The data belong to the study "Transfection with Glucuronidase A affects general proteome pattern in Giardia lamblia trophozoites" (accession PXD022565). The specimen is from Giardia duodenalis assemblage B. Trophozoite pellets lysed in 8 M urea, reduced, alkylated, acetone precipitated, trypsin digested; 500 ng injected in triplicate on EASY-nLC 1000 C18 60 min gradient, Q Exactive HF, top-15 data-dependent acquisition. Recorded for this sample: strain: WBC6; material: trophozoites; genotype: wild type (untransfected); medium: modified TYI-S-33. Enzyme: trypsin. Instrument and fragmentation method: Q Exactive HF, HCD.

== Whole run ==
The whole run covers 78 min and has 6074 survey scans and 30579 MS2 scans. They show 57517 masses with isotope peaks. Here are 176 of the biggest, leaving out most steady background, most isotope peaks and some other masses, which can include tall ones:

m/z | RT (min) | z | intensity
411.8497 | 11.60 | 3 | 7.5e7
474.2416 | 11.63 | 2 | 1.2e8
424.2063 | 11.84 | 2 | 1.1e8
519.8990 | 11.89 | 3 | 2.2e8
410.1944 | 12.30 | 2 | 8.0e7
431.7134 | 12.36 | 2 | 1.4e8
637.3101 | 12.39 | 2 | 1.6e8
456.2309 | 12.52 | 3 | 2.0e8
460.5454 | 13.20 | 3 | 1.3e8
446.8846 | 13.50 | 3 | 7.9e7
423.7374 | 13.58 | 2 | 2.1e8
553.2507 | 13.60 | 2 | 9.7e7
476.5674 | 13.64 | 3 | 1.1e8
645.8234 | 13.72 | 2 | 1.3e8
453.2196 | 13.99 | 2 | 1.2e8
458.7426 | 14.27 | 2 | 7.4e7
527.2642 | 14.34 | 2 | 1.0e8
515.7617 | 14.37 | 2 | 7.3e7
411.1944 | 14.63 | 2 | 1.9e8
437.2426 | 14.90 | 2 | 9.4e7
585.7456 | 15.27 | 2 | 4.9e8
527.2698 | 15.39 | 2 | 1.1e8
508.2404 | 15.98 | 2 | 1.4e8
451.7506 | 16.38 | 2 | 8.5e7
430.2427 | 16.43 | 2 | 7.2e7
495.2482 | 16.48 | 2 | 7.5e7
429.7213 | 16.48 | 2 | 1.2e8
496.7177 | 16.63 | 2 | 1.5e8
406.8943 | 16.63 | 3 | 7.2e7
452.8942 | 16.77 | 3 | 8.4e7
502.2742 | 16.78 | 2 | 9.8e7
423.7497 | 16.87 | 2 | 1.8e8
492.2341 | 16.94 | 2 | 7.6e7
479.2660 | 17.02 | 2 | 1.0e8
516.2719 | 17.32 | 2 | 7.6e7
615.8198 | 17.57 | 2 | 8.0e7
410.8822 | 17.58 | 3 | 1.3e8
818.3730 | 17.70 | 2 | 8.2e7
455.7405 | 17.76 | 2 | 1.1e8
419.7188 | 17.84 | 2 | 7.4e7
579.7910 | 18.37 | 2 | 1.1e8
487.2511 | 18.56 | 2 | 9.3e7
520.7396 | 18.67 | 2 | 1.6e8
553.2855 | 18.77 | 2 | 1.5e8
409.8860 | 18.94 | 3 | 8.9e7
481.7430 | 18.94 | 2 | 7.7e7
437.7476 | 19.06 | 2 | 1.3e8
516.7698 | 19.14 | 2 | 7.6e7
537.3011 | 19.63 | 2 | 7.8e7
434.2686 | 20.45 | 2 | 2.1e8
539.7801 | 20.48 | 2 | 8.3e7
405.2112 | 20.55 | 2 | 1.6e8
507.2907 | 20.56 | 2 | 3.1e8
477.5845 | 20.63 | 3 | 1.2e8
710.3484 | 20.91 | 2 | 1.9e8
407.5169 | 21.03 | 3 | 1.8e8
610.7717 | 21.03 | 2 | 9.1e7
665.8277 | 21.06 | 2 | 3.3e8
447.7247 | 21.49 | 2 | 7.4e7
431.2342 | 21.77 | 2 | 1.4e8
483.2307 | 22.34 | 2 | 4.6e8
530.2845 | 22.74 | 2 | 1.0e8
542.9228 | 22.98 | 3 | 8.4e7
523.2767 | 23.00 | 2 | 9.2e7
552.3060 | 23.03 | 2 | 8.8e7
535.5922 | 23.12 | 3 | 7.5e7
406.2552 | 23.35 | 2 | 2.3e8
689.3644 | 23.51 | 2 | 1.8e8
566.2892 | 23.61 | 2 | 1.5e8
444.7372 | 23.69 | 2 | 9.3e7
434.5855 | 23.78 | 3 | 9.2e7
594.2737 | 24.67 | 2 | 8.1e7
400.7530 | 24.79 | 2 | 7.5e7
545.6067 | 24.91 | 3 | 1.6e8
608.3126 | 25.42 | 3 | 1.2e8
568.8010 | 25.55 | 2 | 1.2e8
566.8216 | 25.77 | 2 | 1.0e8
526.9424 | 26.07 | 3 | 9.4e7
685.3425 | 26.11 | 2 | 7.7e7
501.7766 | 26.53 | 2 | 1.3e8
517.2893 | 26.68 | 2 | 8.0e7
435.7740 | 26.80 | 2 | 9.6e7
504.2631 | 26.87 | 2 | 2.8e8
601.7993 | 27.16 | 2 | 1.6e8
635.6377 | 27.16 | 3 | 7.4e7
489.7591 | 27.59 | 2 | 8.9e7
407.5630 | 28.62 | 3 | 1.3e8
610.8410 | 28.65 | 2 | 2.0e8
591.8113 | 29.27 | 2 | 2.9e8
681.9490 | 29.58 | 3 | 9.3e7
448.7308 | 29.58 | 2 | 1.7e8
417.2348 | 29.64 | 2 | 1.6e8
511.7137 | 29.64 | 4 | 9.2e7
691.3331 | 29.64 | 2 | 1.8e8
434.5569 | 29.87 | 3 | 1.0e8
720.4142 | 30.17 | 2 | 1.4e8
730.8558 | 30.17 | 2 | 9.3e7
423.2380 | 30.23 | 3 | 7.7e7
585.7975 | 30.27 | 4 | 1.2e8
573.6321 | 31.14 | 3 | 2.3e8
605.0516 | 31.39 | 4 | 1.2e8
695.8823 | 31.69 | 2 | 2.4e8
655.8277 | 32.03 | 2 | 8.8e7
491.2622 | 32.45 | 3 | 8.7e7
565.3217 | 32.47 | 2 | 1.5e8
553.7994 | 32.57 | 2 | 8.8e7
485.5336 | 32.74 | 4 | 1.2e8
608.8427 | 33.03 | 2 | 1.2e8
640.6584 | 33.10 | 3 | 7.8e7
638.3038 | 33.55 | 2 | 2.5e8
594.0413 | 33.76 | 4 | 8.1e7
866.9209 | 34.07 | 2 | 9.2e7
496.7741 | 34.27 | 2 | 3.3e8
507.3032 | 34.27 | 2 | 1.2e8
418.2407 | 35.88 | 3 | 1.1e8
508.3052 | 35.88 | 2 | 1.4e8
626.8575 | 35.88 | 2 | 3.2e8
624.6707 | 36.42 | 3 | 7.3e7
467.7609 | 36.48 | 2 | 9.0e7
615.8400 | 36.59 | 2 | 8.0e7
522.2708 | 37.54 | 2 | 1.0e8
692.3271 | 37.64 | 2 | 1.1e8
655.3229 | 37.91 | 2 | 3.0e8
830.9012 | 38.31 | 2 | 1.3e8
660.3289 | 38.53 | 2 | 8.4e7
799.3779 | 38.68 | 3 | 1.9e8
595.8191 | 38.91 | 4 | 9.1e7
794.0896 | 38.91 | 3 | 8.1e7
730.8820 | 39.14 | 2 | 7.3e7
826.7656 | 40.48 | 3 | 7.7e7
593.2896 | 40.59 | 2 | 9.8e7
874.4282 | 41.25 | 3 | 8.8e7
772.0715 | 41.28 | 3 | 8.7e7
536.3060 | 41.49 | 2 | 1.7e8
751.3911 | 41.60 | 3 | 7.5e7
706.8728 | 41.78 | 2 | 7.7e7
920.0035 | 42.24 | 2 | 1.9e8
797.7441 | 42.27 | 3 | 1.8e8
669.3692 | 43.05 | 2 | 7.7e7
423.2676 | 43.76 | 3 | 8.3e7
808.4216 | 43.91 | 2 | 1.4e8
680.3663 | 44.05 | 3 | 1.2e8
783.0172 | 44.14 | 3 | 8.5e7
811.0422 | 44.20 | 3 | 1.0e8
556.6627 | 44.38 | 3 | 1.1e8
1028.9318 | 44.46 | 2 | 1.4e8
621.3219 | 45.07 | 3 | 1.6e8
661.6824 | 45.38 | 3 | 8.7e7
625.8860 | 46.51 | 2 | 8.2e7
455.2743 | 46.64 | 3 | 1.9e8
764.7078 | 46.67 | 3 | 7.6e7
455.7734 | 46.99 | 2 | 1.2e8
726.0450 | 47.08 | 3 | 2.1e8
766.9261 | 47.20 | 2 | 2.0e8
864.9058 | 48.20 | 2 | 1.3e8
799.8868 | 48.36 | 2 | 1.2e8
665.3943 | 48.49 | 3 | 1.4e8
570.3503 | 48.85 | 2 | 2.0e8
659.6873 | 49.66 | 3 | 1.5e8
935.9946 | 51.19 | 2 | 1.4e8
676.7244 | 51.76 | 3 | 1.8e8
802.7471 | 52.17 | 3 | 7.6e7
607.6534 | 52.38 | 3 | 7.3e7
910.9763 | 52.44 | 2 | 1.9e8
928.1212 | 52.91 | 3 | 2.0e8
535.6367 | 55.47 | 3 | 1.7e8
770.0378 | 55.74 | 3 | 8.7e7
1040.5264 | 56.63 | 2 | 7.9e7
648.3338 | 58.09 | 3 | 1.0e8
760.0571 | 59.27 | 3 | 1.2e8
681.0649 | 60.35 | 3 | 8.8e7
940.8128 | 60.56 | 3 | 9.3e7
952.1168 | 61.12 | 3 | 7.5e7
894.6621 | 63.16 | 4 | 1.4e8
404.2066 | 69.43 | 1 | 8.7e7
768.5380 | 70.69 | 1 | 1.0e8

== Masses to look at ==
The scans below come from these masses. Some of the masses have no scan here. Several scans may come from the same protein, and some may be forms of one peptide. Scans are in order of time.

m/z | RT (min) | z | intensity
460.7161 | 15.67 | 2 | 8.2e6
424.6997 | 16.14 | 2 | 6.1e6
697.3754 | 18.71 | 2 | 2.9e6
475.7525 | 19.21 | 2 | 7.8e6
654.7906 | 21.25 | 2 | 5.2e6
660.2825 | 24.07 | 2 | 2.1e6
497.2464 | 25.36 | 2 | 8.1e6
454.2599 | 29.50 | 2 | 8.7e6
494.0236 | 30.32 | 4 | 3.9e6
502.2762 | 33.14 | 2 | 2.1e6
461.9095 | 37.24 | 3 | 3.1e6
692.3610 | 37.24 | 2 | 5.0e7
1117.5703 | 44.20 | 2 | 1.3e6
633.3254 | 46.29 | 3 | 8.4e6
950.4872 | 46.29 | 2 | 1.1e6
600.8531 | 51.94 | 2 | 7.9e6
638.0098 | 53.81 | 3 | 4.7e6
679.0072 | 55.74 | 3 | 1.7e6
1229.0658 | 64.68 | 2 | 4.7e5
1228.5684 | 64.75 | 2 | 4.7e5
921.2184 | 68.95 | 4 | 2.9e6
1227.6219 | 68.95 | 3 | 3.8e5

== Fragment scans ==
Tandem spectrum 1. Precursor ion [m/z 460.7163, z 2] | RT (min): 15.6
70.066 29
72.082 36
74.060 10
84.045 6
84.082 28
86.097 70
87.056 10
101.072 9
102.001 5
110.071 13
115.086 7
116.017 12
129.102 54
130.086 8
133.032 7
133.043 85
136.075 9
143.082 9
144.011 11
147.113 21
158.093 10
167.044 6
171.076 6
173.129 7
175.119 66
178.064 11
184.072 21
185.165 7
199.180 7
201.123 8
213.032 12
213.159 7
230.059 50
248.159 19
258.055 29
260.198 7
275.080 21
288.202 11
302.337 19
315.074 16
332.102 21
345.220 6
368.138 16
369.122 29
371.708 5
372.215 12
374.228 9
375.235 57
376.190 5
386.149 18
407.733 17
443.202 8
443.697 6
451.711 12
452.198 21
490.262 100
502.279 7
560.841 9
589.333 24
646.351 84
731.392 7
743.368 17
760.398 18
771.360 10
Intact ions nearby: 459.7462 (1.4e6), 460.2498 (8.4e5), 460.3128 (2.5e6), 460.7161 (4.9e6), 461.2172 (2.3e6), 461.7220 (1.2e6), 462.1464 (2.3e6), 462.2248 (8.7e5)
Fragment ions: Imm-V = 72.082 | Imm-L/I = 86.097 | Imm-N = 87.056 | a1+ = 133.043 | y1-NH3+ = 158.093 | internal SI-CO = 173.129 | y1+ = 175.119 | internal SI = 201.123 | b2-NH3+ = 258.055 | b2+ = 275.080 | y2+ = 288.202 | b3-NH3+ = 315.074 | b3+ = 332.102 | y3+ = 375.235 | precursor-H2O++ = 451.711 | precursor-NH3++ = 452.198 | y4+ = 490.262 | y5+ = 589.333 | y6+ = 646.351 | y7-NH3+ = 743.368 | y7+ = 760.398
Top hit: C[+57.0215]NGVDSIR, very strong

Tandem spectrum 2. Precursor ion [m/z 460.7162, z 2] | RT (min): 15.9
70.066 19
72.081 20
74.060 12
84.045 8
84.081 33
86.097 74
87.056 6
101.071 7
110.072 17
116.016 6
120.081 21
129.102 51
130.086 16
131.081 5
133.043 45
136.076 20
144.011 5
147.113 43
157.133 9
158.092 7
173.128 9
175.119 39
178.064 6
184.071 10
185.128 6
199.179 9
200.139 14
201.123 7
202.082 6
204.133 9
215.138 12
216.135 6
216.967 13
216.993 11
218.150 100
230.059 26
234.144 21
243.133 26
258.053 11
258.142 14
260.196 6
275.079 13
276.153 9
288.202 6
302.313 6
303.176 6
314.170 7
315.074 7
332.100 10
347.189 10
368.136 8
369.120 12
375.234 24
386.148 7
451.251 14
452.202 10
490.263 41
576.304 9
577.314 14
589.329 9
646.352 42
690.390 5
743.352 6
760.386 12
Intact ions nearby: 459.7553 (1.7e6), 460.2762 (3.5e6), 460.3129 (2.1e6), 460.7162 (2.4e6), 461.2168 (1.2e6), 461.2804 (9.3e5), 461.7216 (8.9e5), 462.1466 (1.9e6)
The same precursor as scan 1 and at about the same time. Recurring here: that scan's b3+, y1+, y2+, y3+, y4+, y5+, y6+ and y7+.
Fragment ions: Imm-V = 72.081 | Imm-L/I = 86.097 | Imm-N = 87.056 | a1+ = 133.043 | y1-NH3+ = 158.092 | y1+ = 175.119 | b2-NH3+ = 258.053 | b2+ = 275.079 | y2+ = 288.202 | b3-NH3+ = 315.074 | b3+ = 332.100 | y3+ = 375.234 | precursor-NH3++ = 452.202 | y4+ = 490.263 | y5+ = 589.329 | y6+ = 646.352 | y7+ = 760.386
Top hit: C[+57.0215]NGVDSIR, very strong

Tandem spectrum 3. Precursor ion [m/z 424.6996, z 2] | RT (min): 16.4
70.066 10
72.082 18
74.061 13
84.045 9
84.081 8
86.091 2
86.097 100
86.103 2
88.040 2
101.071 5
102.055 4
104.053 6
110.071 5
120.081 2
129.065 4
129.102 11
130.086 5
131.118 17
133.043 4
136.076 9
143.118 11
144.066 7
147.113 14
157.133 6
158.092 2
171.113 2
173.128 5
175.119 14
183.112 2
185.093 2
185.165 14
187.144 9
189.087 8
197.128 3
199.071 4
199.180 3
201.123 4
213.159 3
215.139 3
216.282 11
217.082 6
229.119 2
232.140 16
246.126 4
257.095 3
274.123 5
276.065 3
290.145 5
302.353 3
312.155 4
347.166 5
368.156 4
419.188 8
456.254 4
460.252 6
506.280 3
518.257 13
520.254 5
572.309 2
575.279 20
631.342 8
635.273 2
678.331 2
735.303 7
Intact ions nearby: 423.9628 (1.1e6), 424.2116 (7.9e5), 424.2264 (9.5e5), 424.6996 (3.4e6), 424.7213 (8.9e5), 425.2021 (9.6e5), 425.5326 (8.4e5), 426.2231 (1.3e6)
Fragment ions: Imm-L/I = 86.097 | Imm-D = 88.040 | Imm-C(cam) = 133.043 | y1-NH3+ = 158.092 | y1+ = 175.119 | y2+ = 232.140 | a2+ = 246.126 | b2+ = 274.123 | y3+ = 347.166 | y6++ = 368.156 | y4+ = 460.252 | y5+ = 575.279 | y6+ = 735.303
Top hit: LC[+57.0215]DIDGR, very strong

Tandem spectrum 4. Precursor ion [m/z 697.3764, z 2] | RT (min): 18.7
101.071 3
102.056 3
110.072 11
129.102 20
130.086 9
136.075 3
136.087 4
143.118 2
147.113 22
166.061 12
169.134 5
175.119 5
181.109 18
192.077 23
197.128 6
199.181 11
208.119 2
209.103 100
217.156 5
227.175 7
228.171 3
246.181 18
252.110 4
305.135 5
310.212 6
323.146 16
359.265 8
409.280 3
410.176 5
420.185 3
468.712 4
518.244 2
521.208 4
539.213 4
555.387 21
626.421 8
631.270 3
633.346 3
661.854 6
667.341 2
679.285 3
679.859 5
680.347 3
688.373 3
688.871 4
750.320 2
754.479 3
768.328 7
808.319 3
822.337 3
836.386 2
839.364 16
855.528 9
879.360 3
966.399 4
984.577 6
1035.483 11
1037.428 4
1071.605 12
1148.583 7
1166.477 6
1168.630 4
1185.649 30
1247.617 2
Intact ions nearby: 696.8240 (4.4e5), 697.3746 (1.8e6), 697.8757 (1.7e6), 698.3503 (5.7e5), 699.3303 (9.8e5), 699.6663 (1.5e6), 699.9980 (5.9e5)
Fragment ions: Imm-Q = 101.071 | Imm-E = 102.056 | Imm-H = 110.072 | y1-H2O+ = 129.102 | y1-NH3+ = 130.086 | y1+ = 147.113 | internal PV-CO = 169.134 | a2+ = 181.109 | internal PV = 197.128 | b2+ = 209.103 | y2-H2O+ = 228.171 | y2+ = 246.181 | internal HN = 252.110 | b3-H2O+ = 305.135 | internal PVI = 310.212 | b3+ = 323.146 | y3+ = 359.265 | internal PVIV = 409.280 | b4+ = 410.176 | b8++ = 420.185 | b9++ = 468.712 | b10++ = 518.244 | b5-H2O+ = 521.208 | b5+ = 539.213 | y5+ = 555.387 | y6+ = 626.421 | y12++ = 661.854 | precursor-H2O++ = 688.373 | precursor-H2O++ 13C = 688.871 | b7-H2O+ = 750.320 | y7+ = 754.479 | b7+ = 768.328 | b8-NH3+ = 822.337 | b8+ = 839.364 | y8+ = 855.528 | y9+ = 984.577 | b10+ = 1035.483 | y10+ = 1071.605 | y11-NH3+ = 1168.630 | y11+ = 1185.649
Top hit: AHNSETQAPVIVK, very strong
Further peaks fit a co-eluting peptide: ILEASAEEQSC[+57.0215]R [z=2] - y1+ = 175.119 | b2+ = 227.175 | y5+ = 679.285 | y7+ = 879.360 | y8+ = 966.399 | y9+ = 1037.428 | y10+ = 1166.477

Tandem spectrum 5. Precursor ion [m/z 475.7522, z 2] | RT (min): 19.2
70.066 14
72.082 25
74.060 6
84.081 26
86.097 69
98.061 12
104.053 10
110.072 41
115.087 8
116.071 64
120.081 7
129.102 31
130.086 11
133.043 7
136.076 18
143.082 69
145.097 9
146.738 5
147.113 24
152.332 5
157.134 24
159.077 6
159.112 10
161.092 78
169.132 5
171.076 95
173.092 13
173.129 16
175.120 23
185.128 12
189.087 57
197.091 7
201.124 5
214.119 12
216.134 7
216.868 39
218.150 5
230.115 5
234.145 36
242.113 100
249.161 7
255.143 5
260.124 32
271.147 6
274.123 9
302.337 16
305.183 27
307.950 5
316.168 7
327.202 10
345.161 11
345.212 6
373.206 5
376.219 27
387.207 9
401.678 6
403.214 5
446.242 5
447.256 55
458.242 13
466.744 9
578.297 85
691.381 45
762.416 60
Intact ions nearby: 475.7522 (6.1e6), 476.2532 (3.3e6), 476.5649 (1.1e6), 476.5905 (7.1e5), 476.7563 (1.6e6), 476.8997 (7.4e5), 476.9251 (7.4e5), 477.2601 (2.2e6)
Fragment ions: Imm-T = 74.060 | Imm-K-NH3 = 84.081 | Imm-L/I = 86.097 | Imm-M = 104.053 | internal AA-CO = 115.087 | y1-H2O+ = 129.102 | y1-NH3+ = 130.086 | internal AA = 143.082 | internal TA-CO = 145.097 | y1+ = 147.113 | internal AL-CO = 157.134 | internal AS = 159.077 | a2+ = 161.092 | b2-H2O+ = 171.076 | internal TA = 173.092 | internal AL = 185.128 | b2+ = 189.087 | internal AAA = 214.119 | y2-H2O+ = 216.134 | internal AAS = 230.115 | y2+ = 234.145 | b3-H2O+ = 242.113 | b3+ = 260.124 | internal MAA = 274.123 | y3+ = 305.183 | internal ALM = 316.168 | internal MAAA = 345.161 | a4+ = 345.212 | b4+ = 373.206 | y4+ = 376.219 | internal ALMA = 387.207 | y5+ = 447.256 | precursor-H2O++ = 466.744 | y6+ = 578.297 | y7+ = 691.381 | y8+ = 762.416
Top hit: STALMAAASK, very strong

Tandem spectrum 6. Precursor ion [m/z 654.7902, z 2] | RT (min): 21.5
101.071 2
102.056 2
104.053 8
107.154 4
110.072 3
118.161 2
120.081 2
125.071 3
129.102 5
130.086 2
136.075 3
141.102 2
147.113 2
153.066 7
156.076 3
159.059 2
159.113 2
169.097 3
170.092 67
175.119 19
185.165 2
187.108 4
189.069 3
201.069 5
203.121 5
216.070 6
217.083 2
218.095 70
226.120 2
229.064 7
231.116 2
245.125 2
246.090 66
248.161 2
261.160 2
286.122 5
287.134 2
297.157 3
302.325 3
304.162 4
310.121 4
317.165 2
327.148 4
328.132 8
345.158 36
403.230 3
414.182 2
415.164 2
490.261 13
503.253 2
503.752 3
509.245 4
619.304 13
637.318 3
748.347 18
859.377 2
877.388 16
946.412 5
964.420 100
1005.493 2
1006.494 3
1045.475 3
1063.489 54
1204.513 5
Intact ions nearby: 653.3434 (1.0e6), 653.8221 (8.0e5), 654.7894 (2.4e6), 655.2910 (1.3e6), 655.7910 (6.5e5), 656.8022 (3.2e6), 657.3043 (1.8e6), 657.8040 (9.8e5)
Fragment ions: Imm-E = 102.056 | Imm-M = 104.053 | internal VS-CO = 159.113 | internal VS-H2O = 169.097 | y1+ = 175.119 | internal VS = 187.108 | internal MV-CO = 203.121 | internal SE = 217.083 | a2+ = 218.095 | b2-NH3+ = 229.064 | internal MV = 231.116 | b2+ = 246.090 | y2-NH3+ = 287.134 | y2+ = 304.162 | a3+ = 317.165 | b3-H2O+ = 327.148 | b3-NH3+ = 328.132 | b3+ = 345.158 | y3+ = 403.230 | b4-H2O+ = 414.182 | b4-NH3+ = 415.164 | y4+ = 490.261 | y5+ = 619.304 | y6+ = 748.347 | y7-H2O+ = 859.377 | y7+ = 877.388 | y8-H2O+ = 946.412 | y8+ = 964.420 | y9-H2O+ = 1045.475 | y9+ = 1063.489
Top hit: NMVSEEESVER, very strong

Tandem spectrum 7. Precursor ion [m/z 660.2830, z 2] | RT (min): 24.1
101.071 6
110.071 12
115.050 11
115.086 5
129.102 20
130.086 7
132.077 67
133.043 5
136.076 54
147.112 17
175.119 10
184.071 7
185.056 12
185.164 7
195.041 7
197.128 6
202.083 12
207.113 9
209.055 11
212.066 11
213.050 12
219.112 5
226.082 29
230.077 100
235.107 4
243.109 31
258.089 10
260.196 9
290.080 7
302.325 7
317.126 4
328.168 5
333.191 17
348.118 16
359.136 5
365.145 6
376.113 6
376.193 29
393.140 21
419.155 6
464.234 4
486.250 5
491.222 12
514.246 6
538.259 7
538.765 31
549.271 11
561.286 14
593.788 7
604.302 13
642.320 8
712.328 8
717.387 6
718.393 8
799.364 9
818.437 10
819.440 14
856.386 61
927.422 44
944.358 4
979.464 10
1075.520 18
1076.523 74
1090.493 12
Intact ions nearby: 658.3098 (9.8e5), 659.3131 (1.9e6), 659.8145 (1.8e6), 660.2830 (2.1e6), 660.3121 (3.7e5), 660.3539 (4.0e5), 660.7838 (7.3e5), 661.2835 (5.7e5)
Fragment ions: y1-H2O+ = 129.102 | y1-NH3+ = 130.086 | Imm-C(cam) = 133.043 | Imm-Y = 136.076 | y1+ = 147.112 | a2+ = 202.083 | b2-H2O+ = 212.066 | b2-NH3+ = 213.050 | b2+ = 230.077 | y2+ = 260.196 | a3+ = 365.145 | b3-NH3+ = 376.113 | b3+ = 393.140 | y4+ = 549.271 | y5+ = 712.328 | y6+ = 799.364 | y7+ = 856.386 | y8+ = 927.422 | y9+ = 1090.493
Top hit: DNYAGSYC[+57.0215]EIK, very strong
Further peaks fit a co-eluting peptide: NQPC[+57.0215]TLIDGSGR [z=2] - y1+ = 175.119 | b2+ = 243.109 | y4+ = 376.193 | y5+ = 491.222 | y6+ = 604.302 | y7+ = 717.387 | y8+ = 818.437 | y10+ = 1075.520

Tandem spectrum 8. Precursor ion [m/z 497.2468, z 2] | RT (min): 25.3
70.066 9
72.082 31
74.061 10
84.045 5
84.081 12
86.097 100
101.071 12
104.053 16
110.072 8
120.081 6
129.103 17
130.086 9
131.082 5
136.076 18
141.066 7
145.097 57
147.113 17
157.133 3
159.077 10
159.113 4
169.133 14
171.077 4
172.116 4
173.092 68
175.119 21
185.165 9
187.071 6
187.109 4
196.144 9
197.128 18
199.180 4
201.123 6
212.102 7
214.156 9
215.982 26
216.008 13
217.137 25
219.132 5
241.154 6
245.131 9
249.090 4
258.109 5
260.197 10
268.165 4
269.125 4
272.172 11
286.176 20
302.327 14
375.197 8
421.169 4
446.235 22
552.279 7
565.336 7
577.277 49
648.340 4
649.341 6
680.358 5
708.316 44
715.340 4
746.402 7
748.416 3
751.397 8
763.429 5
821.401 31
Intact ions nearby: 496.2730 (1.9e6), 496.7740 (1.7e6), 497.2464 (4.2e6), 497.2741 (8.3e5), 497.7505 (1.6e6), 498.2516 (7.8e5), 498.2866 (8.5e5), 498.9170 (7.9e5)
Fragment ions: a1+ = 74.061 | Imm-E-H2O = 84.045 | Imm-L/I = 86.097 | Imm-M = 104.053 | a2+ = 145.097 | b2+ = 173.092 | y1+ = 175.119 | internal LM-CO = 217.137 | internal LM = 245.131 | b3-H2O+ = 268.165 | b3+ = 286.176 | y3+ = 375.197 | y4+ = 446.235 | y5+ = 577.277 | y6+ = 708.316 | y7+ = 821.401
Top hit: TALMMAAER, very strong

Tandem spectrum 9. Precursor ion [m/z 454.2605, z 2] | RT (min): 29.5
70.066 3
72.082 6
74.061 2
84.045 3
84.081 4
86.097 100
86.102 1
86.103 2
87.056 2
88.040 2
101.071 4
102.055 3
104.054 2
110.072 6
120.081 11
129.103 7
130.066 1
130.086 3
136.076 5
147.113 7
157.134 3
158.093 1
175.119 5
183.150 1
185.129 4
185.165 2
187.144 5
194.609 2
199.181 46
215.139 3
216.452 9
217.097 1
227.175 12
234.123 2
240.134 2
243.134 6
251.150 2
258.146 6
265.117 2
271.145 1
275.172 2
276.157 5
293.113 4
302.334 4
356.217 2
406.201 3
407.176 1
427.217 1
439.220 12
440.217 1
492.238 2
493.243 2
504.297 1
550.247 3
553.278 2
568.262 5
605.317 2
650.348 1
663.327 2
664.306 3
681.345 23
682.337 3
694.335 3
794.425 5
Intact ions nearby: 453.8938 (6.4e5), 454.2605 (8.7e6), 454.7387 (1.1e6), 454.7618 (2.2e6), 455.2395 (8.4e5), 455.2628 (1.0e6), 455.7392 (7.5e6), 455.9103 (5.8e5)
Fragment ions: Imm-E-H2O = 84.045 | Imm-K-NH3 = 84.081 | Imm-L/I = 86.097 | Imm-E = 102.055 | y1-H2O+ = 129.103 | y1-NH3+ = 130.086 | Imm-Y = 136.076 | y1+ = 147.113 | a2+ = 199.181 | internal LE-CO = 215.139 | b2+ = 227.175 | internal LE = 243.134 | y2-H2O+ = 258.146 | internal EY-CO = 265.117 | y2+ = 276.157 | internal EY = 293.113 | internal LLE = 356.217 | internal LEY = 406.201 | y3+ = 439.220 | y4-H2O+ = 550.247 | y4+ = 568.262 | y5-H2O+ = 663.327 | y5+ = 681.345 | y6+ = 794.425
Top hit: LLLEYEK, strong

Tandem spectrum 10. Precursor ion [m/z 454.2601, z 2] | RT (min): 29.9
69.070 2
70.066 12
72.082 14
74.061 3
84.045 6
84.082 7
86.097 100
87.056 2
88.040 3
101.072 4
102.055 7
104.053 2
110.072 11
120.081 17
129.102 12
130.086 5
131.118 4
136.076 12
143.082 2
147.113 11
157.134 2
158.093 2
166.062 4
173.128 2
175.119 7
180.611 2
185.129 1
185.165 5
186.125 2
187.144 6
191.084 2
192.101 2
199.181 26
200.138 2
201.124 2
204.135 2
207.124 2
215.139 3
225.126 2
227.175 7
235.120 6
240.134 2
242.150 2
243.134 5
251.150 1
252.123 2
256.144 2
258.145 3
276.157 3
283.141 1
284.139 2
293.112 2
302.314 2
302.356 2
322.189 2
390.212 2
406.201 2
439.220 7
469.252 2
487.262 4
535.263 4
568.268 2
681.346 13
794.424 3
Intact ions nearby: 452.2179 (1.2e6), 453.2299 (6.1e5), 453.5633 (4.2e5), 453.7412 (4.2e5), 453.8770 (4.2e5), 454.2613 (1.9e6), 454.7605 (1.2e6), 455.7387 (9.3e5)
Same precursor as scan 9 and at about the same time. Shared peaks include scan 9's b2+, y1+, y2+, y3+, y4+, y5+ and y6+.
Fragment ions: Imm-E-H2O = 84.045 | Imm-K-NH3 = 84.082 | Imm-L/I = 86.097 | Imm-E = 102.055 | y1-H2O+ = 129.102 | y1-NH3+ = 130.086 | Imm-Y = 136.076 | y1+ = 147.113 | a2+ = 199.181 | internal LE-CO = 215.139 | internal LE-H2O = 225.126 | b2+ = 227.175 | internal LE = 243.134 | y2-H2O+ = 258.145 | y2+ = 276.157 | internal EY = 293.112 | internal LEY = 406.201 | y3+ = 439.220 | y4+ = 568.268 | y5+ = 681.346 | y6+ = 794.424
Top hit: LLLEYEK, strong

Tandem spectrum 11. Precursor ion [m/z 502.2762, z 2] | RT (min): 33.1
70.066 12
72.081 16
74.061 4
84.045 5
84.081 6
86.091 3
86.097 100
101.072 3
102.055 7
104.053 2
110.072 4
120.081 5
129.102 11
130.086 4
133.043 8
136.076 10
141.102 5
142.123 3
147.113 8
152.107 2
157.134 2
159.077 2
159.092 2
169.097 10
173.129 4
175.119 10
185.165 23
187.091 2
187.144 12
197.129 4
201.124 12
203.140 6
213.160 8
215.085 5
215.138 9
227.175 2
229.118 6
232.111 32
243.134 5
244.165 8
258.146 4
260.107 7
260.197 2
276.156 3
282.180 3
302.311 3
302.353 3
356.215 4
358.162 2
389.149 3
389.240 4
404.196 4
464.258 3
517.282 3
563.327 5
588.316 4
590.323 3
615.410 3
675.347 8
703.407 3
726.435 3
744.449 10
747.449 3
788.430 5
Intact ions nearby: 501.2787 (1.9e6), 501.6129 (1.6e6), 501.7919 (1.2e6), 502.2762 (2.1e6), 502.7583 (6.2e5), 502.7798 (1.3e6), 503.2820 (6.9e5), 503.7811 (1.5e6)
Fragment ions: Imm-V = 72.081 | Imm-E-H2O = 84.045 | Imm-K-NH3 = 84.081 | Imm-L/I = 86.097 | Imm-E = 102.055 | y1-H2O+ = 129.102 | y1-NH3+ = 130.086 | a1+ = 133.043 | y1+ = 147.113 | internal VE-CO = 201.124 | internal EI-CO = 215.138 | internal IL = 227.175 | internal VE = 229.118 | a2+ = 232.111 | internal EI = 243.134 | y2-H2O+ = 258.146 | b2+ = 260.107 | y2+ = 276.156 | internal EIL = 356.215 | b3+ = 389.149 | y3+ = 389.240 | y5+ = 615.410 | y6-H2O+ = 726.435 | y6+ = 744.449
Top hit: C[+57.0215]VEILLEK, weak; or C[+57.0215]VELLLEK, weak
The sequence fits with Ile and with Leu.

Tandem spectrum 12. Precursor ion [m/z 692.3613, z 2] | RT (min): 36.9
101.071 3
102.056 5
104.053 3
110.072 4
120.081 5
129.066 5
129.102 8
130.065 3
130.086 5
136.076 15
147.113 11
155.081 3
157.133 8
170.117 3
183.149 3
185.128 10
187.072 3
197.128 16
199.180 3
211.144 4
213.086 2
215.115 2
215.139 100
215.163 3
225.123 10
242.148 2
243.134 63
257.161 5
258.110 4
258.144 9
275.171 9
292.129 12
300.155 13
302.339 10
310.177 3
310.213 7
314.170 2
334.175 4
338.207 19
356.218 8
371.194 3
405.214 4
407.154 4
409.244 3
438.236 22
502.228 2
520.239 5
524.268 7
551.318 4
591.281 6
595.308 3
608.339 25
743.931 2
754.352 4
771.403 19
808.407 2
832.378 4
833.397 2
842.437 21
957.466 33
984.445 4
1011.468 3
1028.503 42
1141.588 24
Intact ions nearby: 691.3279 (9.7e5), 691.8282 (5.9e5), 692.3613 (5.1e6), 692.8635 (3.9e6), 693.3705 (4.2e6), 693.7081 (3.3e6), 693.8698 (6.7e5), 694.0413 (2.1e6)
Fragment ions: Imm-Q = 101.071 | a1+ = 102.056 | y1-H2O+ = 129.102 | y1-NH3+ = 130.086 | Imm-Y = 136.076 | y1+ = 147.113 | internal IA-CO = 157.133 | internal IA = 185.128 | internal AD = 187.072 | a2+ = 215.139 | b2-H2O+ = 225.123 | b2+ = 243.134 | y2-H2O+ = 257.161 | internal ADA = 258.110 | y2-NH3+ = 258.144 | y2+ = 275.171 | internal YQ = 292.129 | internal IAD = 300.155 | internal YGL = 334.175 | b3-H2O+ = 338.207 | b3+ = 356.218 | internal IADA = 371.194 | internal LYQ = 405.214 | internal DAYG = 407.154 | b4-H2O+ = 409.244 | y3+ = 438.236 | b5-H2O+ = 524.268 | y4+ = 551.318 | b6-H2O+ = 595.308 | y5+ = 608.339 | y6+ = 771.403 | b8+ = 833.397 | y7+ = 842.437 | y8+ = 957.466 | y9-NH3+ = 1011.468 | y9+ = 1028.503 | y10+ = 1141.588
Top hit: EIIADAYGLYQK, very strong

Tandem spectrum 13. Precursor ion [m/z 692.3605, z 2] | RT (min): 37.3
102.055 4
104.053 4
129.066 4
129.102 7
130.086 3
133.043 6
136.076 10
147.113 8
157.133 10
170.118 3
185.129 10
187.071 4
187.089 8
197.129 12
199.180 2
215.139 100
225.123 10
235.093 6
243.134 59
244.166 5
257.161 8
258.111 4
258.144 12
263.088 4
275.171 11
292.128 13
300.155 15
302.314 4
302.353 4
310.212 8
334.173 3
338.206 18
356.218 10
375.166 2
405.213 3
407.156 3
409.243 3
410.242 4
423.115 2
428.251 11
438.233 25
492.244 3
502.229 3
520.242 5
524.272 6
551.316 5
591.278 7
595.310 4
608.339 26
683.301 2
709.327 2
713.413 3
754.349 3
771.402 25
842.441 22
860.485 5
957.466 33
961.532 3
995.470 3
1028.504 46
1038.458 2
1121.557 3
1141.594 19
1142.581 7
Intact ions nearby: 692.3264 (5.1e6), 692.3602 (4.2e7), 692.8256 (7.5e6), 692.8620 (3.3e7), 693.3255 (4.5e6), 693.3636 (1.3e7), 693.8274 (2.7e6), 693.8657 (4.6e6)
Same precursor as scan 12 and at about the same time. Shared peaks include that scan's y3+, y4+, y5+, y6+, y7+, y8+, y9+ and y10+.
Fragment ions: a1+ = 102.055 | y1-H2O+ = 129.102 | y1-NH3+ = 130.086 | Imm-Y = 136.076 | y1+ = 147.113 | internal IA-CO = 157.133 | internal IA = 185.129 | internal AD = 187.071 | a2+ = 215.139 | b2-H2O+ = 225.123 | b2+ = 243.134 | y2-H2O+ = 257.161 | y2-NH3+ = 258.144 | y2+ = 275.171 | internal YQ = 292.128 | internal IAD = 300.155 | internal YGL = 334.173 | b3-H2O+ = 338.206 | b3+ = 356.218 | internal LYQ = 405.213 | internal DAYG = 407.156 | b4-H2O+ = 409.243 | y3+ = 438.233 | b5-H2O+ = 524.272 | y4+ = 551.316 | b6-H2O+ = 595.310 | y5+ = 608.339 | y6+ = 771.402 | y7+ = 842.441 | y8+ = 957.466 | y9+ = 1028.504 | y10+ = 1141.594
Top hit: EIIADAYGLYQK, very strong
Further peaks fit a co-eluting peptide: MMC[+57.0215]TFSVVPSPK [z=2] - y2+ = 244.166 | b2+ = 263.088 | y4+ = 428.251 | y7+ = 713.413 | y8+ = 860.485 | y9+ = 961.532 | y10+ = 1121.557

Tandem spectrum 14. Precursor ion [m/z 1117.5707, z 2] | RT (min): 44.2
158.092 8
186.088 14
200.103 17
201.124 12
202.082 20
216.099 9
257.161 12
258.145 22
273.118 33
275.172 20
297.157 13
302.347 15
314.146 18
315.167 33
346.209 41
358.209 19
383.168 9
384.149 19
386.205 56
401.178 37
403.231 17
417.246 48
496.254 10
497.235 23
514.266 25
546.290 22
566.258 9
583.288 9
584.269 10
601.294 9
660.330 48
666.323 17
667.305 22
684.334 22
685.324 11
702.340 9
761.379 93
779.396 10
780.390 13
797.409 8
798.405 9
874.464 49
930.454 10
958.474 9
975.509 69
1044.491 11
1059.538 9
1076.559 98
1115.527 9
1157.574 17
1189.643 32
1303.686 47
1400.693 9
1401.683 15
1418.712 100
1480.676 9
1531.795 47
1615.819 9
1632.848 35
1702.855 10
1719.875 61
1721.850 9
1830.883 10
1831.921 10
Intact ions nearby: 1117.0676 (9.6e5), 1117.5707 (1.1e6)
Fragment ions: internal NA-CO = 158.092 | internal NA = 186.088 | internal AQ = 200.103 | b2+ = 201.124 | internal SN = 202.082 | internal QS = 216.099 | y2-H2O+ = 257.161 | y2-NH3+ = 258.145 | internal SNA = 273.118 | y2+ = 275.172 | b3-H2O+ = 297.157 | internal NAQ = 314.146 | b3+ = 315.167 | y3+ = 346.209 | a4+ = 358.209 | b4+ = 386.205 | internal SNAQ = 401.178 | y4+ = 417.246 | b5-H2O+ = 496.254 | b5-NH3+ = 497.235 | b5+ = 514.266 | y5+ = 546.290 | b6-H2O+ = 583.288 | b6-NH3+ = 584.269 | b6+ = 601.294 | y6+ = 660.330 | b7-H2O+ = 684.334 | b7+ = 702.340 | y7+ = 761.379 | b8-H2O+ = 797.409 | b8-NH3+ = 798.405 | y8+ = 874.464 | b9+ = 930.454 | y9+ = 975.509 | b10+ = 1044.491 | y10-NH3+ = 1059.538 | y10+ = 1076.559 | b11+ = 1157.574 | y11+ = 1189.643 | y12+ = 1303.686 | y13-H2O+ = 1400.693 | y13-NH3+ = 1401.683 | y13+ = 1418.712 | y14+ = 1531.795 | y15-NH3+ = 1615.819 | y15+ = 1632.848 | y16-NH3+ = 1702.855 | y16+ = 1719.875
Top hit: ISNAQSTIDNLTTLTNEAAQK picked at isotope +1, very strong

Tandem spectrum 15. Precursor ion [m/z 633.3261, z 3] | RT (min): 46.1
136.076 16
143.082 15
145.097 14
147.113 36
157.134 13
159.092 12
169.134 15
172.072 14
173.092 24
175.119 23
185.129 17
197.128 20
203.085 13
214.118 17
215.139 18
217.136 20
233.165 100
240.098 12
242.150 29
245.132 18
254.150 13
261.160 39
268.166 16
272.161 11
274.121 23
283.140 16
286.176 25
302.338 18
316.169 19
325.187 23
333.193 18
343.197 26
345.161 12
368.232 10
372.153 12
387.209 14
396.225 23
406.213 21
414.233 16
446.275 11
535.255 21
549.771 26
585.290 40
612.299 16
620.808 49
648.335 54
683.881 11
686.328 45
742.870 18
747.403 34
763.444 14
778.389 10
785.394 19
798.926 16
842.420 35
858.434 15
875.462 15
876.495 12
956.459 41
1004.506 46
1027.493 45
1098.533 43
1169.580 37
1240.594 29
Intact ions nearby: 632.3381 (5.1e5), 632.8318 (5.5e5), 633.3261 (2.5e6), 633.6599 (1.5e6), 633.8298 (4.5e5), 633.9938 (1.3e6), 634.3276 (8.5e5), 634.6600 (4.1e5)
Fragment ions: internal AA = 143.082 | internal TA-CO = 145.097 | y1+ = 147.113 | internal AL-CO = 157.134 | internal NG = 172.072 | internal TA = 173.092 | internal AL = 185.129 | internal LT-H2O = 197.128 | internal MA = 203.085 | internal AAA = 214.118 | internal LT = 215.139 | internal LM-CO = 217.136 | b3+ = 242.150 | internal LM = 245.132 | internal GLT-H2O = 254.150 | internal LTA-H2O = 268.166 | internal GLT = 272.161 | internal MAA = 274.121 | internal LTA = 286.176 | internal ALM = 316.169 | b4-H2O+ = 325.187 | b4+ = 343.197 | internal MAAA = 345.161 | b5-H2O+ = 396.225 | y3+ = 406.213 | b5+ = 414.233 | y4+ = 535.255 | y10++ = 549.771 | y11++ = 585.290 | y12-NH3++ = 612.299 | y12++ = 620.808 | y5+ = 648.335 | y13++ = 686.328 | y14++ = 742.870 | y15++ = 778.389 | y6+ = 785.394 | y7+ = 842.420 | y8+ = 956.459 | y9+ = 1027.493 | y10+ = 1098.533 | y11+ = 1169.580
Top hit: AGLTALMAAAANGHLEC[+57.0215]VK, very strong

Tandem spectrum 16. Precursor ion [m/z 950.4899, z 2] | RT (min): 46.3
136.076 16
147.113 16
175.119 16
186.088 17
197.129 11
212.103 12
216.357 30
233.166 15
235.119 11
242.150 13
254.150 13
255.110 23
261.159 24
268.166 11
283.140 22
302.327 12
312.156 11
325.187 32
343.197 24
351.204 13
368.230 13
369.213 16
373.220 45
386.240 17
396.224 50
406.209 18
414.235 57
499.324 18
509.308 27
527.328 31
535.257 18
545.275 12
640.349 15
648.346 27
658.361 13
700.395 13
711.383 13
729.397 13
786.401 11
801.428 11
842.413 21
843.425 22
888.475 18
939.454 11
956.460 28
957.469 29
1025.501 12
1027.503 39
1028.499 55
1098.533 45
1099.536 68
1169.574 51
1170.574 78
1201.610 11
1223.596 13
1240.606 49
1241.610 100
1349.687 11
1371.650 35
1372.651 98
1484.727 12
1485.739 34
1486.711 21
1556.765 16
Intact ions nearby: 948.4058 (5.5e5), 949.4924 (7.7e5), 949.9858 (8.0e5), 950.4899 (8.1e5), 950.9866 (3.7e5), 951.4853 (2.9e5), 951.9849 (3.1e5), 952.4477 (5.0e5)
Fragment ions: y1+ = 147.113 | b3+ = 242.150 | b4-H2O+ = 325.187 | b4+ = 343.197 | a5+ = 386.240 | b5-H2O+ = 396.224 | y3+ = 406.209 | b5+ = 414.235 | a6+ = 499.324 | b6-H2O+ = 509.308 | b6+ = 527.328 | y4+ = 535.257 | b7-H2O+ = 640.349 | y5+ = 648.346 | b7+ = 658.361 | b8-H2O+ = 711.383 | b8+ = 729.397 | y7+ = 842.413 | y8+ = 956.460 | y8+ 13C = 957.469 | y9+ = 1027.503 | y9+ 13C = 1028.499 | y10+ = 1098.533 | y10+ 13C = 1099.536 | y11+ = 1169.574 | y11+ 13C = 1170.574 | y12-NH3+ = 1223.596 | y12+ = 1240.606 | y12+ 13C = 1241.610 | y13+ = 1371.650 | y13+ 13C = 1372.651 | y14+ = 1484.727 | y14+ 13C = 1485.739
Top hit: AGLTALMAAAANGHLEC[+57.0215]VK picked at isotope +2, very strong

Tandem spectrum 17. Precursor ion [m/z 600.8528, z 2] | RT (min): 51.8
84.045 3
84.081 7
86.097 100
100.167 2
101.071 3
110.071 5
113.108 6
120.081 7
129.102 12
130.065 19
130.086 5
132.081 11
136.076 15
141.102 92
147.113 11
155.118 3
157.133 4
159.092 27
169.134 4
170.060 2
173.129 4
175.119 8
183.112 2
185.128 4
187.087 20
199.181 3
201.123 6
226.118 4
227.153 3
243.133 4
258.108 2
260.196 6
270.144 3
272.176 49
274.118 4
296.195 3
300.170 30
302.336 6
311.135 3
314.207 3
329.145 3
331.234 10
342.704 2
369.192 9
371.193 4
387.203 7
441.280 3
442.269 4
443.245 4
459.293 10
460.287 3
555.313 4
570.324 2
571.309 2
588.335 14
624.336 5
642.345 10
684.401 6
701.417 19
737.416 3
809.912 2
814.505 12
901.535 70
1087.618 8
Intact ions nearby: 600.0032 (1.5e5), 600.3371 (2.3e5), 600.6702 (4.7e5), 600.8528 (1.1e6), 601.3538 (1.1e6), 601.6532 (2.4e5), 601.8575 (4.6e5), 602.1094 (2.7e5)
Fragment ions: Imm-E-H2O = 84.045 | Imm-K-NH3 = 84.081 | Imm-L/I = 86.097 | Imm-Q = 101.071 | y1-H2O+ = 129.102 | y1-NH3+ = 130.086 | y1+ = 147.113 | internal AL-CO = 157.133 | Imm-W = 159.092 | internal SL-CO = 173.129 | internal SL-H2O = 183.112 | internal AL = 185.128 | internal SL = 201.123 | internal LE = 243.133 | internal EQ = 258.108 | y2+ = 260.196 | a2+ = 272.176 | internal WS = 274.118 | b2+ = 300.170 | internal EQA-H2O = 311.135 | y3-NH3+ = 314.207 | internal EQA = 329.145 | y3+ = 331.234 | y6-NH3++ = 342.704 | b3-H2O+ = 369.192 | internal LEQ = 371.193 | b3+ = 387.203 | y4-H2O+ = 441.280 | y4-NH3+ = 442.269 | y4+ = 459.293 | y5-H2O+ = 570.324 | y5-NH3+ = 571.309 | y5+ = 588.335 | y6+ = 701.417 | y7+ = 814.505 | y8+ = 901.535 | y9+ = 1087.618
Top hit: IWSLLEQALK, very strong

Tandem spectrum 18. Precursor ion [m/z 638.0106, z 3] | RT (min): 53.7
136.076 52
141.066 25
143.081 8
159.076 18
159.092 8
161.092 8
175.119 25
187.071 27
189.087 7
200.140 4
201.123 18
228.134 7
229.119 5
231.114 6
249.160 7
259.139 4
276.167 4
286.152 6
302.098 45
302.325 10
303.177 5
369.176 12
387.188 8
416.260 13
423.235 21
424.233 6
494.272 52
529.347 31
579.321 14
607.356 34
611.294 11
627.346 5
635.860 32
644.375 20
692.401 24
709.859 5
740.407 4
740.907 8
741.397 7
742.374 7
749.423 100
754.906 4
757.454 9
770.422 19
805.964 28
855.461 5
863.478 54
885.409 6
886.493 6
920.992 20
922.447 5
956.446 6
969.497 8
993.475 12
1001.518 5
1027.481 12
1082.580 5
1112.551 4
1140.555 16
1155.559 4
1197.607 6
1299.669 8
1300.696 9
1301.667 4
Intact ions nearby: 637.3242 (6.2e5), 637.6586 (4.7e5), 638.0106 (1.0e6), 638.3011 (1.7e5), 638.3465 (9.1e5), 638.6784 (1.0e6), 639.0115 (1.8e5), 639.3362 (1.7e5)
Fragment ions: a2+ = 159.076 | y1+ = 175.119 | b2+ = 187.071 | internal IN-CO = 200.140 | internal DI-CO = 201.123 | internal IN = 228.134 | internal DI = 229.119 | y2-NH3+ = 286.152 | b3+ = 302.098 | y2+ = 303.177 | y3+ = 416.260 | y4+ = 529.347 | y9++ = 579.321 | y5-NH3+ = 627.346 | y10++ = 635.860 | y5+ = 644.375 | y11++ = 692.401 | y12-H2O++ = 740.407 | y12-NH3++ = 740.907 | y12++ = 749.423 | y6+ = 757.454 | y13++ = 805.964 | y14++ = 863.478 | y7+ = 886.493 | y15++ = 920.992 | y8+ = 1001.518 | b10+ = 1155.559
Top hit: ADDINILRDELDLLQR, very strong

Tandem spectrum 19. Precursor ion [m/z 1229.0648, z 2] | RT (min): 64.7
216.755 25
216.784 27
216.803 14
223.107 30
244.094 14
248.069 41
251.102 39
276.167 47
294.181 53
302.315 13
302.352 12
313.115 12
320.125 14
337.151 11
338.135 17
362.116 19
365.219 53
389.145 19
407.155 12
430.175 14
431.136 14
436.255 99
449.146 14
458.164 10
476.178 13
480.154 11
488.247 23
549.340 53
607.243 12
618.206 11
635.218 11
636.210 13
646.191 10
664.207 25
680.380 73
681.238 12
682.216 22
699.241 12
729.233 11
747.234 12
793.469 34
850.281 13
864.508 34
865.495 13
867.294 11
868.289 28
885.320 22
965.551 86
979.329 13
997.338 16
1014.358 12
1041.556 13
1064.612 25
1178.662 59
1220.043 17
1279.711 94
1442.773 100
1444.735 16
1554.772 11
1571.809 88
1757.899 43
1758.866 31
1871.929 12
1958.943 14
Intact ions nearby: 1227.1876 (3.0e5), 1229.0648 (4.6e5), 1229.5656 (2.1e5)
Fragment ions: a2+ = 223.107 | internal SC[+57.0215] = 248.069 | b2+ = 251.102 | y2+ = 294.181 | b3-H2O+ = 320.125 | b3+ = 338.135 | internal C[+57.0215]SN = 362.116 | y3+ = 365.219 | internal NWE = 430.175 | y4+ = 436.255 | internal SC[+57.0215]SN = 449.146 | b4-H2O+ = 480.154 | y5+ = 549.340 | y6+ = 680.380 | b6-H2O+ = 681.238 | b6-NH3+ = 682.216 | b6+ = 699.241 | y7+ = 793.469 | y8+ = 864.508 | b7-NH3+ = 868.289 | b7+ = 885.320 | y9+ = 965.551 | b8-NH3+ = 997.338 | b8+ = 1014.358 | y10+ = 1064.612 | y11+ = 1178.662 | precursor-NH3++ = 1220.043 | y12+ = 1279.711 | y13+ = 1442.773 | y14-NH3+ = 1554.772 | y14+ = 1571.809 | y15+ = 1757.899 | y16+ = 1871.929 | y17+ = 1958.943
Top hit: SYSC[+57.0215]SNWEYTNVTALMIAAFK picked at isotope +1, very strong

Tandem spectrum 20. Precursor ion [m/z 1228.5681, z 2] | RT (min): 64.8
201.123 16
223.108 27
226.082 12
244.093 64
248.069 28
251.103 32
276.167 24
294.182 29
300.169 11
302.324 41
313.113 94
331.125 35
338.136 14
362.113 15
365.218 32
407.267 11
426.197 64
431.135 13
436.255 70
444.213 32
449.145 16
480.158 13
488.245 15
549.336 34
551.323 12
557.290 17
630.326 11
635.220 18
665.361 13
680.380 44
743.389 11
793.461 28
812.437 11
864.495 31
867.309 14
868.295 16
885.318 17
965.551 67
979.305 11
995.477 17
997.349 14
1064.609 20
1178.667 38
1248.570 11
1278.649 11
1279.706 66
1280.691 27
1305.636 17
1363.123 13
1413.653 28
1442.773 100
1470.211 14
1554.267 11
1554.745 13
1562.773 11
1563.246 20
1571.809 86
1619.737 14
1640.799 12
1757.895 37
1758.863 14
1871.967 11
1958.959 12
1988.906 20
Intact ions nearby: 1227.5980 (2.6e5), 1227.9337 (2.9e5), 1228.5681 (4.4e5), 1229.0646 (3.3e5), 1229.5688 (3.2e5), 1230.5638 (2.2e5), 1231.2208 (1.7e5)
Fragment ions: internal VT = 201.123 | a2+ = 223.108 | internal SC[+57.0215] = 248.069 | b2+ = 251.103 | y2+ = 294.182 | b3+ = 338.136 | internal C[+57.0215]SN = 362.113 | y3+ = 365.218 | y4+ = 436.255 | internal SC[+57.0215]SN = 449.145 | b4-H2O+ = 480.158 | y5+ = 549.336 | y6+ = 680.380 | y7+ = 793.461 | y8+ = 864.495 | b7-H2O+ = 867.309 | b7-NH3+ = 868.295 | b7+ = 885.318 | y9+ = 965.551 | b8-NH3+ = 997.349 | y10+ = 1064.609 | y11+ = 1178.667 | y12+ = 1279.706 | y13+ = 1442.773 | y14+ = 1571.809 | y15+ = 1757.895 | y16+ = 1871.967 | y17+ = 1958.959
Top hit: SYSC[+57.0215]SNWEYTNVTALMIAAFK, very strong

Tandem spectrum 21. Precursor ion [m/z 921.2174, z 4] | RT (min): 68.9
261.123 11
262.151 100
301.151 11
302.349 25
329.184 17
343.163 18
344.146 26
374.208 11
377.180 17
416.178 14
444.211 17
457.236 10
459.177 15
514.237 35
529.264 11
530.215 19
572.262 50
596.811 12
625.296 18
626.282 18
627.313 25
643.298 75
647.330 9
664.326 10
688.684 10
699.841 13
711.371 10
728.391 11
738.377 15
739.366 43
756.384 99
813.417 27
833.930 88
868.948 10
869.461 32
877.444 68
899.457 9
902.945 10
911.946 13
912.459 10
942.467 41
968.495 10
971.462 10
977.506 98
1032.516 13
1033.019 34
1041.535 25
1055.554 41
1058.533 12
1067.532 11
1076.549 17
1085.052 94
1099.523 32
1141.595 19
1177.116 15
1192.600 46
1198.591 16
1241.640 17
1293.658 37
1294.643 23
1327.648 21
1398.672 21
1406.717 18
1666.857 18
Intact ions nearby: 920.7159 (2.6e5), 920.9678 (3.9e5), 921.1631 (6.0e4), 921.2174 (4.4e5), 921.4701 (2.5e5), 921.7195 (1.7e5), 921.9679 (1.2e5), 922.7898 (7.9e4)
Fragment ions: internal PY = 261.123 | y2+ = 262.151 | internal TQA = 301.151 | internal LSQ = 329.184 | b3+ = 343.163 | internal LDD = 344.146 | internal PYL = 374.208 | y3+ = 377.180 | internal DTQA = 416.178 | b4+ = 444.211 | y4+ = 514.237 | b5+ = 572.262 | y10++ = 596.811 | b6-H2O+ = 625.296 | b6-NH3+ = 626.282 | y5+ = 627.313 | b6+ = 643.298 | y11++ = 647.330 | a7+ = 728.391 | b7-H2O+ = 738.377 | b7-NH3+ = 739.366 | b7+ = 756.384 | y7+ = 813.417 | y14++ = 833.930 | y15-NH3++ = 868.948 | b8+ = 869.461 | y15++ = 877.444 | y24+++ = 899.457 | y16-H2O++ = 911.946 | y16-NH3++ = 912.459 | y8+ = 942.467 | y17-H2O++ = 968.495 | y17++ = 977.506 | y18-H2O++ = 1032.516 | y18-NH3++ = 1033.019 | y18++ = 1041.535 | y9+ = 1055.554 | y19-NH3++ = 1076.549 | y19++ = 1085.052 | b10+ = 1099.523 | y20++ = 1141.595 | y21++ = 1177.116 | y10+ = 1192.600 | b11+ = 1198.591 | y22++ = 1241.640 | y11+ = 1293.658 | b12+ = 1327.648 | b13+ = 1398.672 | y12+ = 1406.717 | y14+ = 1666.857
Top hit: LNDTQAILDDVEALSQLSSPYLTHLESVIHDSR picked at isotope +2, very strong

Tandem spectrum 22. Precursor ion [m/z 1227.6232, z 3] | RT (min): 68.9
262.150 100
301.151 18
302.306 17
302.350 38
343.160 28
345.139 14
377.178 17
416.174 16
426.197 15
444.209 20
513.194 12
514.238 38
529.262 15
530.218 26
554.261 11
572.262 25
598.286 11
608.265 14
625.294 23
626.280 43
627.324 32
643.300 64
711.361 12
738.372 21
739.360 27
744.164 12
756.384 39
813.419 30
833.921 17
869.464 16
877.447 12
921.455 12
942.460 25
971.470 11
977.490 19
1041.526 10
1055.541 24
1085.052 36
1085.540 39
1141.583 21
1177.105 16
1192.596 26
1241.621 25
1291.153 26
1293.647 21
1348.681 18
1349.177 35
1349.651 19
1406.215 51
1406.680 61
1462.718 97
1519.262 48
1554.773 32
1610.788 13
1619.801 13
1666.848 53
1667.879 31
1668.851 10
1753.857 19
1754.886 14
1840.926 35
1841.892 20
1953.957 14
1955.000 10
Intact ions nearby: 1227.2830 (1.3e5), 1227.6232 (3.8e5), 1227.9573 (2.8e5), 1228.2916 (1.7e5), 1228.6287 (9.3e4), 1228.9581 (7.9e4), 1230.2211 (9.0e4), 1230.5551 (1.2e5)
Fragment ions: y2+ = 262.150 | internal TQA = 301.151 | b3+ = 343.160 | internal DTQ = 345.139 | y3+ = 377.178 | internal DTQA = 416.174 | b4-H2O+ = 426.197 | b4+ = 444.209 | y4+ = 514.238 | b5-H2O+ = 554.261 | b5+ = 572.262 | b6-H2O+ = 625.294 | b6-NH3+ = 626.280 | y5+ = 627.324 | b6+ = 643.300 | b7-H2O+ = 738.372 | b7-NH3+ = 739.360 | b7+ = 756.384 | y7+ = 813.419 | y14++ = 833.921 | b8+ = 869.464 | y15++ = 877.447 | y8+ = 942.460 | y17++ = 977.490 | y18++ = 1041.526 | y9+ = 1055.541 | y19++ = 1085.052 | y20++ = 1141.583 | y21++ = 1177.105 | y10+ = 1192.596 | y22++ = 1241.621 | y23++ = 1291.153 | y11+ = 1293.647 | y24++ = 1348.681 | y24++ 13C = 1349.177 | y25++ = 1406.215 | y26++ = 1462.718 | y27++ = 1519.262 | y28++ = 1554.773 | y14+ = 1666.848 | y15+ = 1753.857 | y16+ = 1840.926 | y17+ = 1953.957
Top hit: LNDTQAILDDVEALSQLSSPYLTHLESVIHDSR picked at isotope +1, very strong

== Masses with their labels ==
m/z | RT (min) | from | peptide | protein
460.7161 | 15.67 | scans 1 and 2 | C[+57.0215]NGVDSIR | Kinase/ NEK (A0A132NY57)
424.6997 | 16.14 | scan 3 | LC[+57.0215]DIDGR | Kinase/ NEK (A0A132NY57)
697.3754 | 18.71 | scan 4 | AHNSETQAPVIVK | Kinase/ NEK (A0A132NY57)
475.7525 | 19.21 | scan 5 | STALMAAASK | Kinase/ NEK (A0A132NY57)
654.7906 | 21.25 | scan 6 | NMVSEEESVER | Kinase/ NEK (A0A132NY57)
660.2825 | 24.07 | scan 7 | DNYAGSYC[+57.0215]EIK | -
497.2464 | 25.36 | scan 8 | TALMMAAER | Kinase/ NEK (A0A132NY57)
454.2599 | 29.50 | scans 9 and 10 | LLLEYEK | Kinase/ NEK (A0A132NY57)
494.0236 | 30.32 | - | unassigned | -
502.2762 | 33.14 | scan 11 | C[+57.0215]VEILLEK (I or L uncertain) | Kinase/ NEK (A0A132NY57)
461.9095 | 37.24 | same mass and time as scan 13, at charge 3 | EIIADAYGLYQK | -
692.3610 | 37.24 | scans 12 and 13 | EIIADAYGLYQK | -
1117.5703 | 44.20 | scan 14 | ISNAQSTIDNLTTLTNEAAQK picked at isotope +1 | -
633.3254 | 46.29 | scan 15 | AGLTALMAAAANGHLEC[+57.0215]VK | Kinase/ NEK (A0A132NY57)
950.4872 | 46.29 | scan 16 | AGLTALMAAAANGHLEC[+57.0215]VK picked at isotope +2 | Kinase/ NEK (A0A132NY57)
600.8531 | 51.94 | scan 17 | IWSLLEQALK | Kinase/ NEK (A0A132NY57)
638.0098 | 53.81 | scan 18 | ADDINILRDELDLLQR | -
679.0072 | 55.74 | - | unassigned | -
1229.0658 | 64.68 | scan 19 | SYSC[+57.0215]SNWEYTNVTALMIAAFK picked at isotope +1 | Kinase/ NEK (A0A132NY57)
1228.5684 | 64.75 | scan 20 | SYSC[+57.0215]SNWEYTNVTALMIAAFK | Kinase/ NEK (A0A132NY57)
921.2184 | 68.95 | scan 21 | LNDTQAILDDVEALSQLSSPYLTHLESVIHDSR picked at isotope +2 | Kinase/ NEK (A0A132NY57)
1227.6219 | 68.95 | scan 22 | LNDTQAILDDVEALSQLSSPYLTHLESVIHDSR picked at isotope +1 | Kinase/ NEK (A0A132NY57)

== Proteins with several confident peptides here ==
- Scans 1, 2, 3, 4, 5, 6, 8, 9, 10, 11, 15, 16, 17, 19, 20, 21 and 22: 12 peptides of Kinase/ NEK (QR46_0960, A0A132NY57). These scans cover residues 33-45, 54-86, 120-129, 328-338, 414-439, 508-523, 671-691, 744-753, 758-765 and 784-791 of its 823 residues.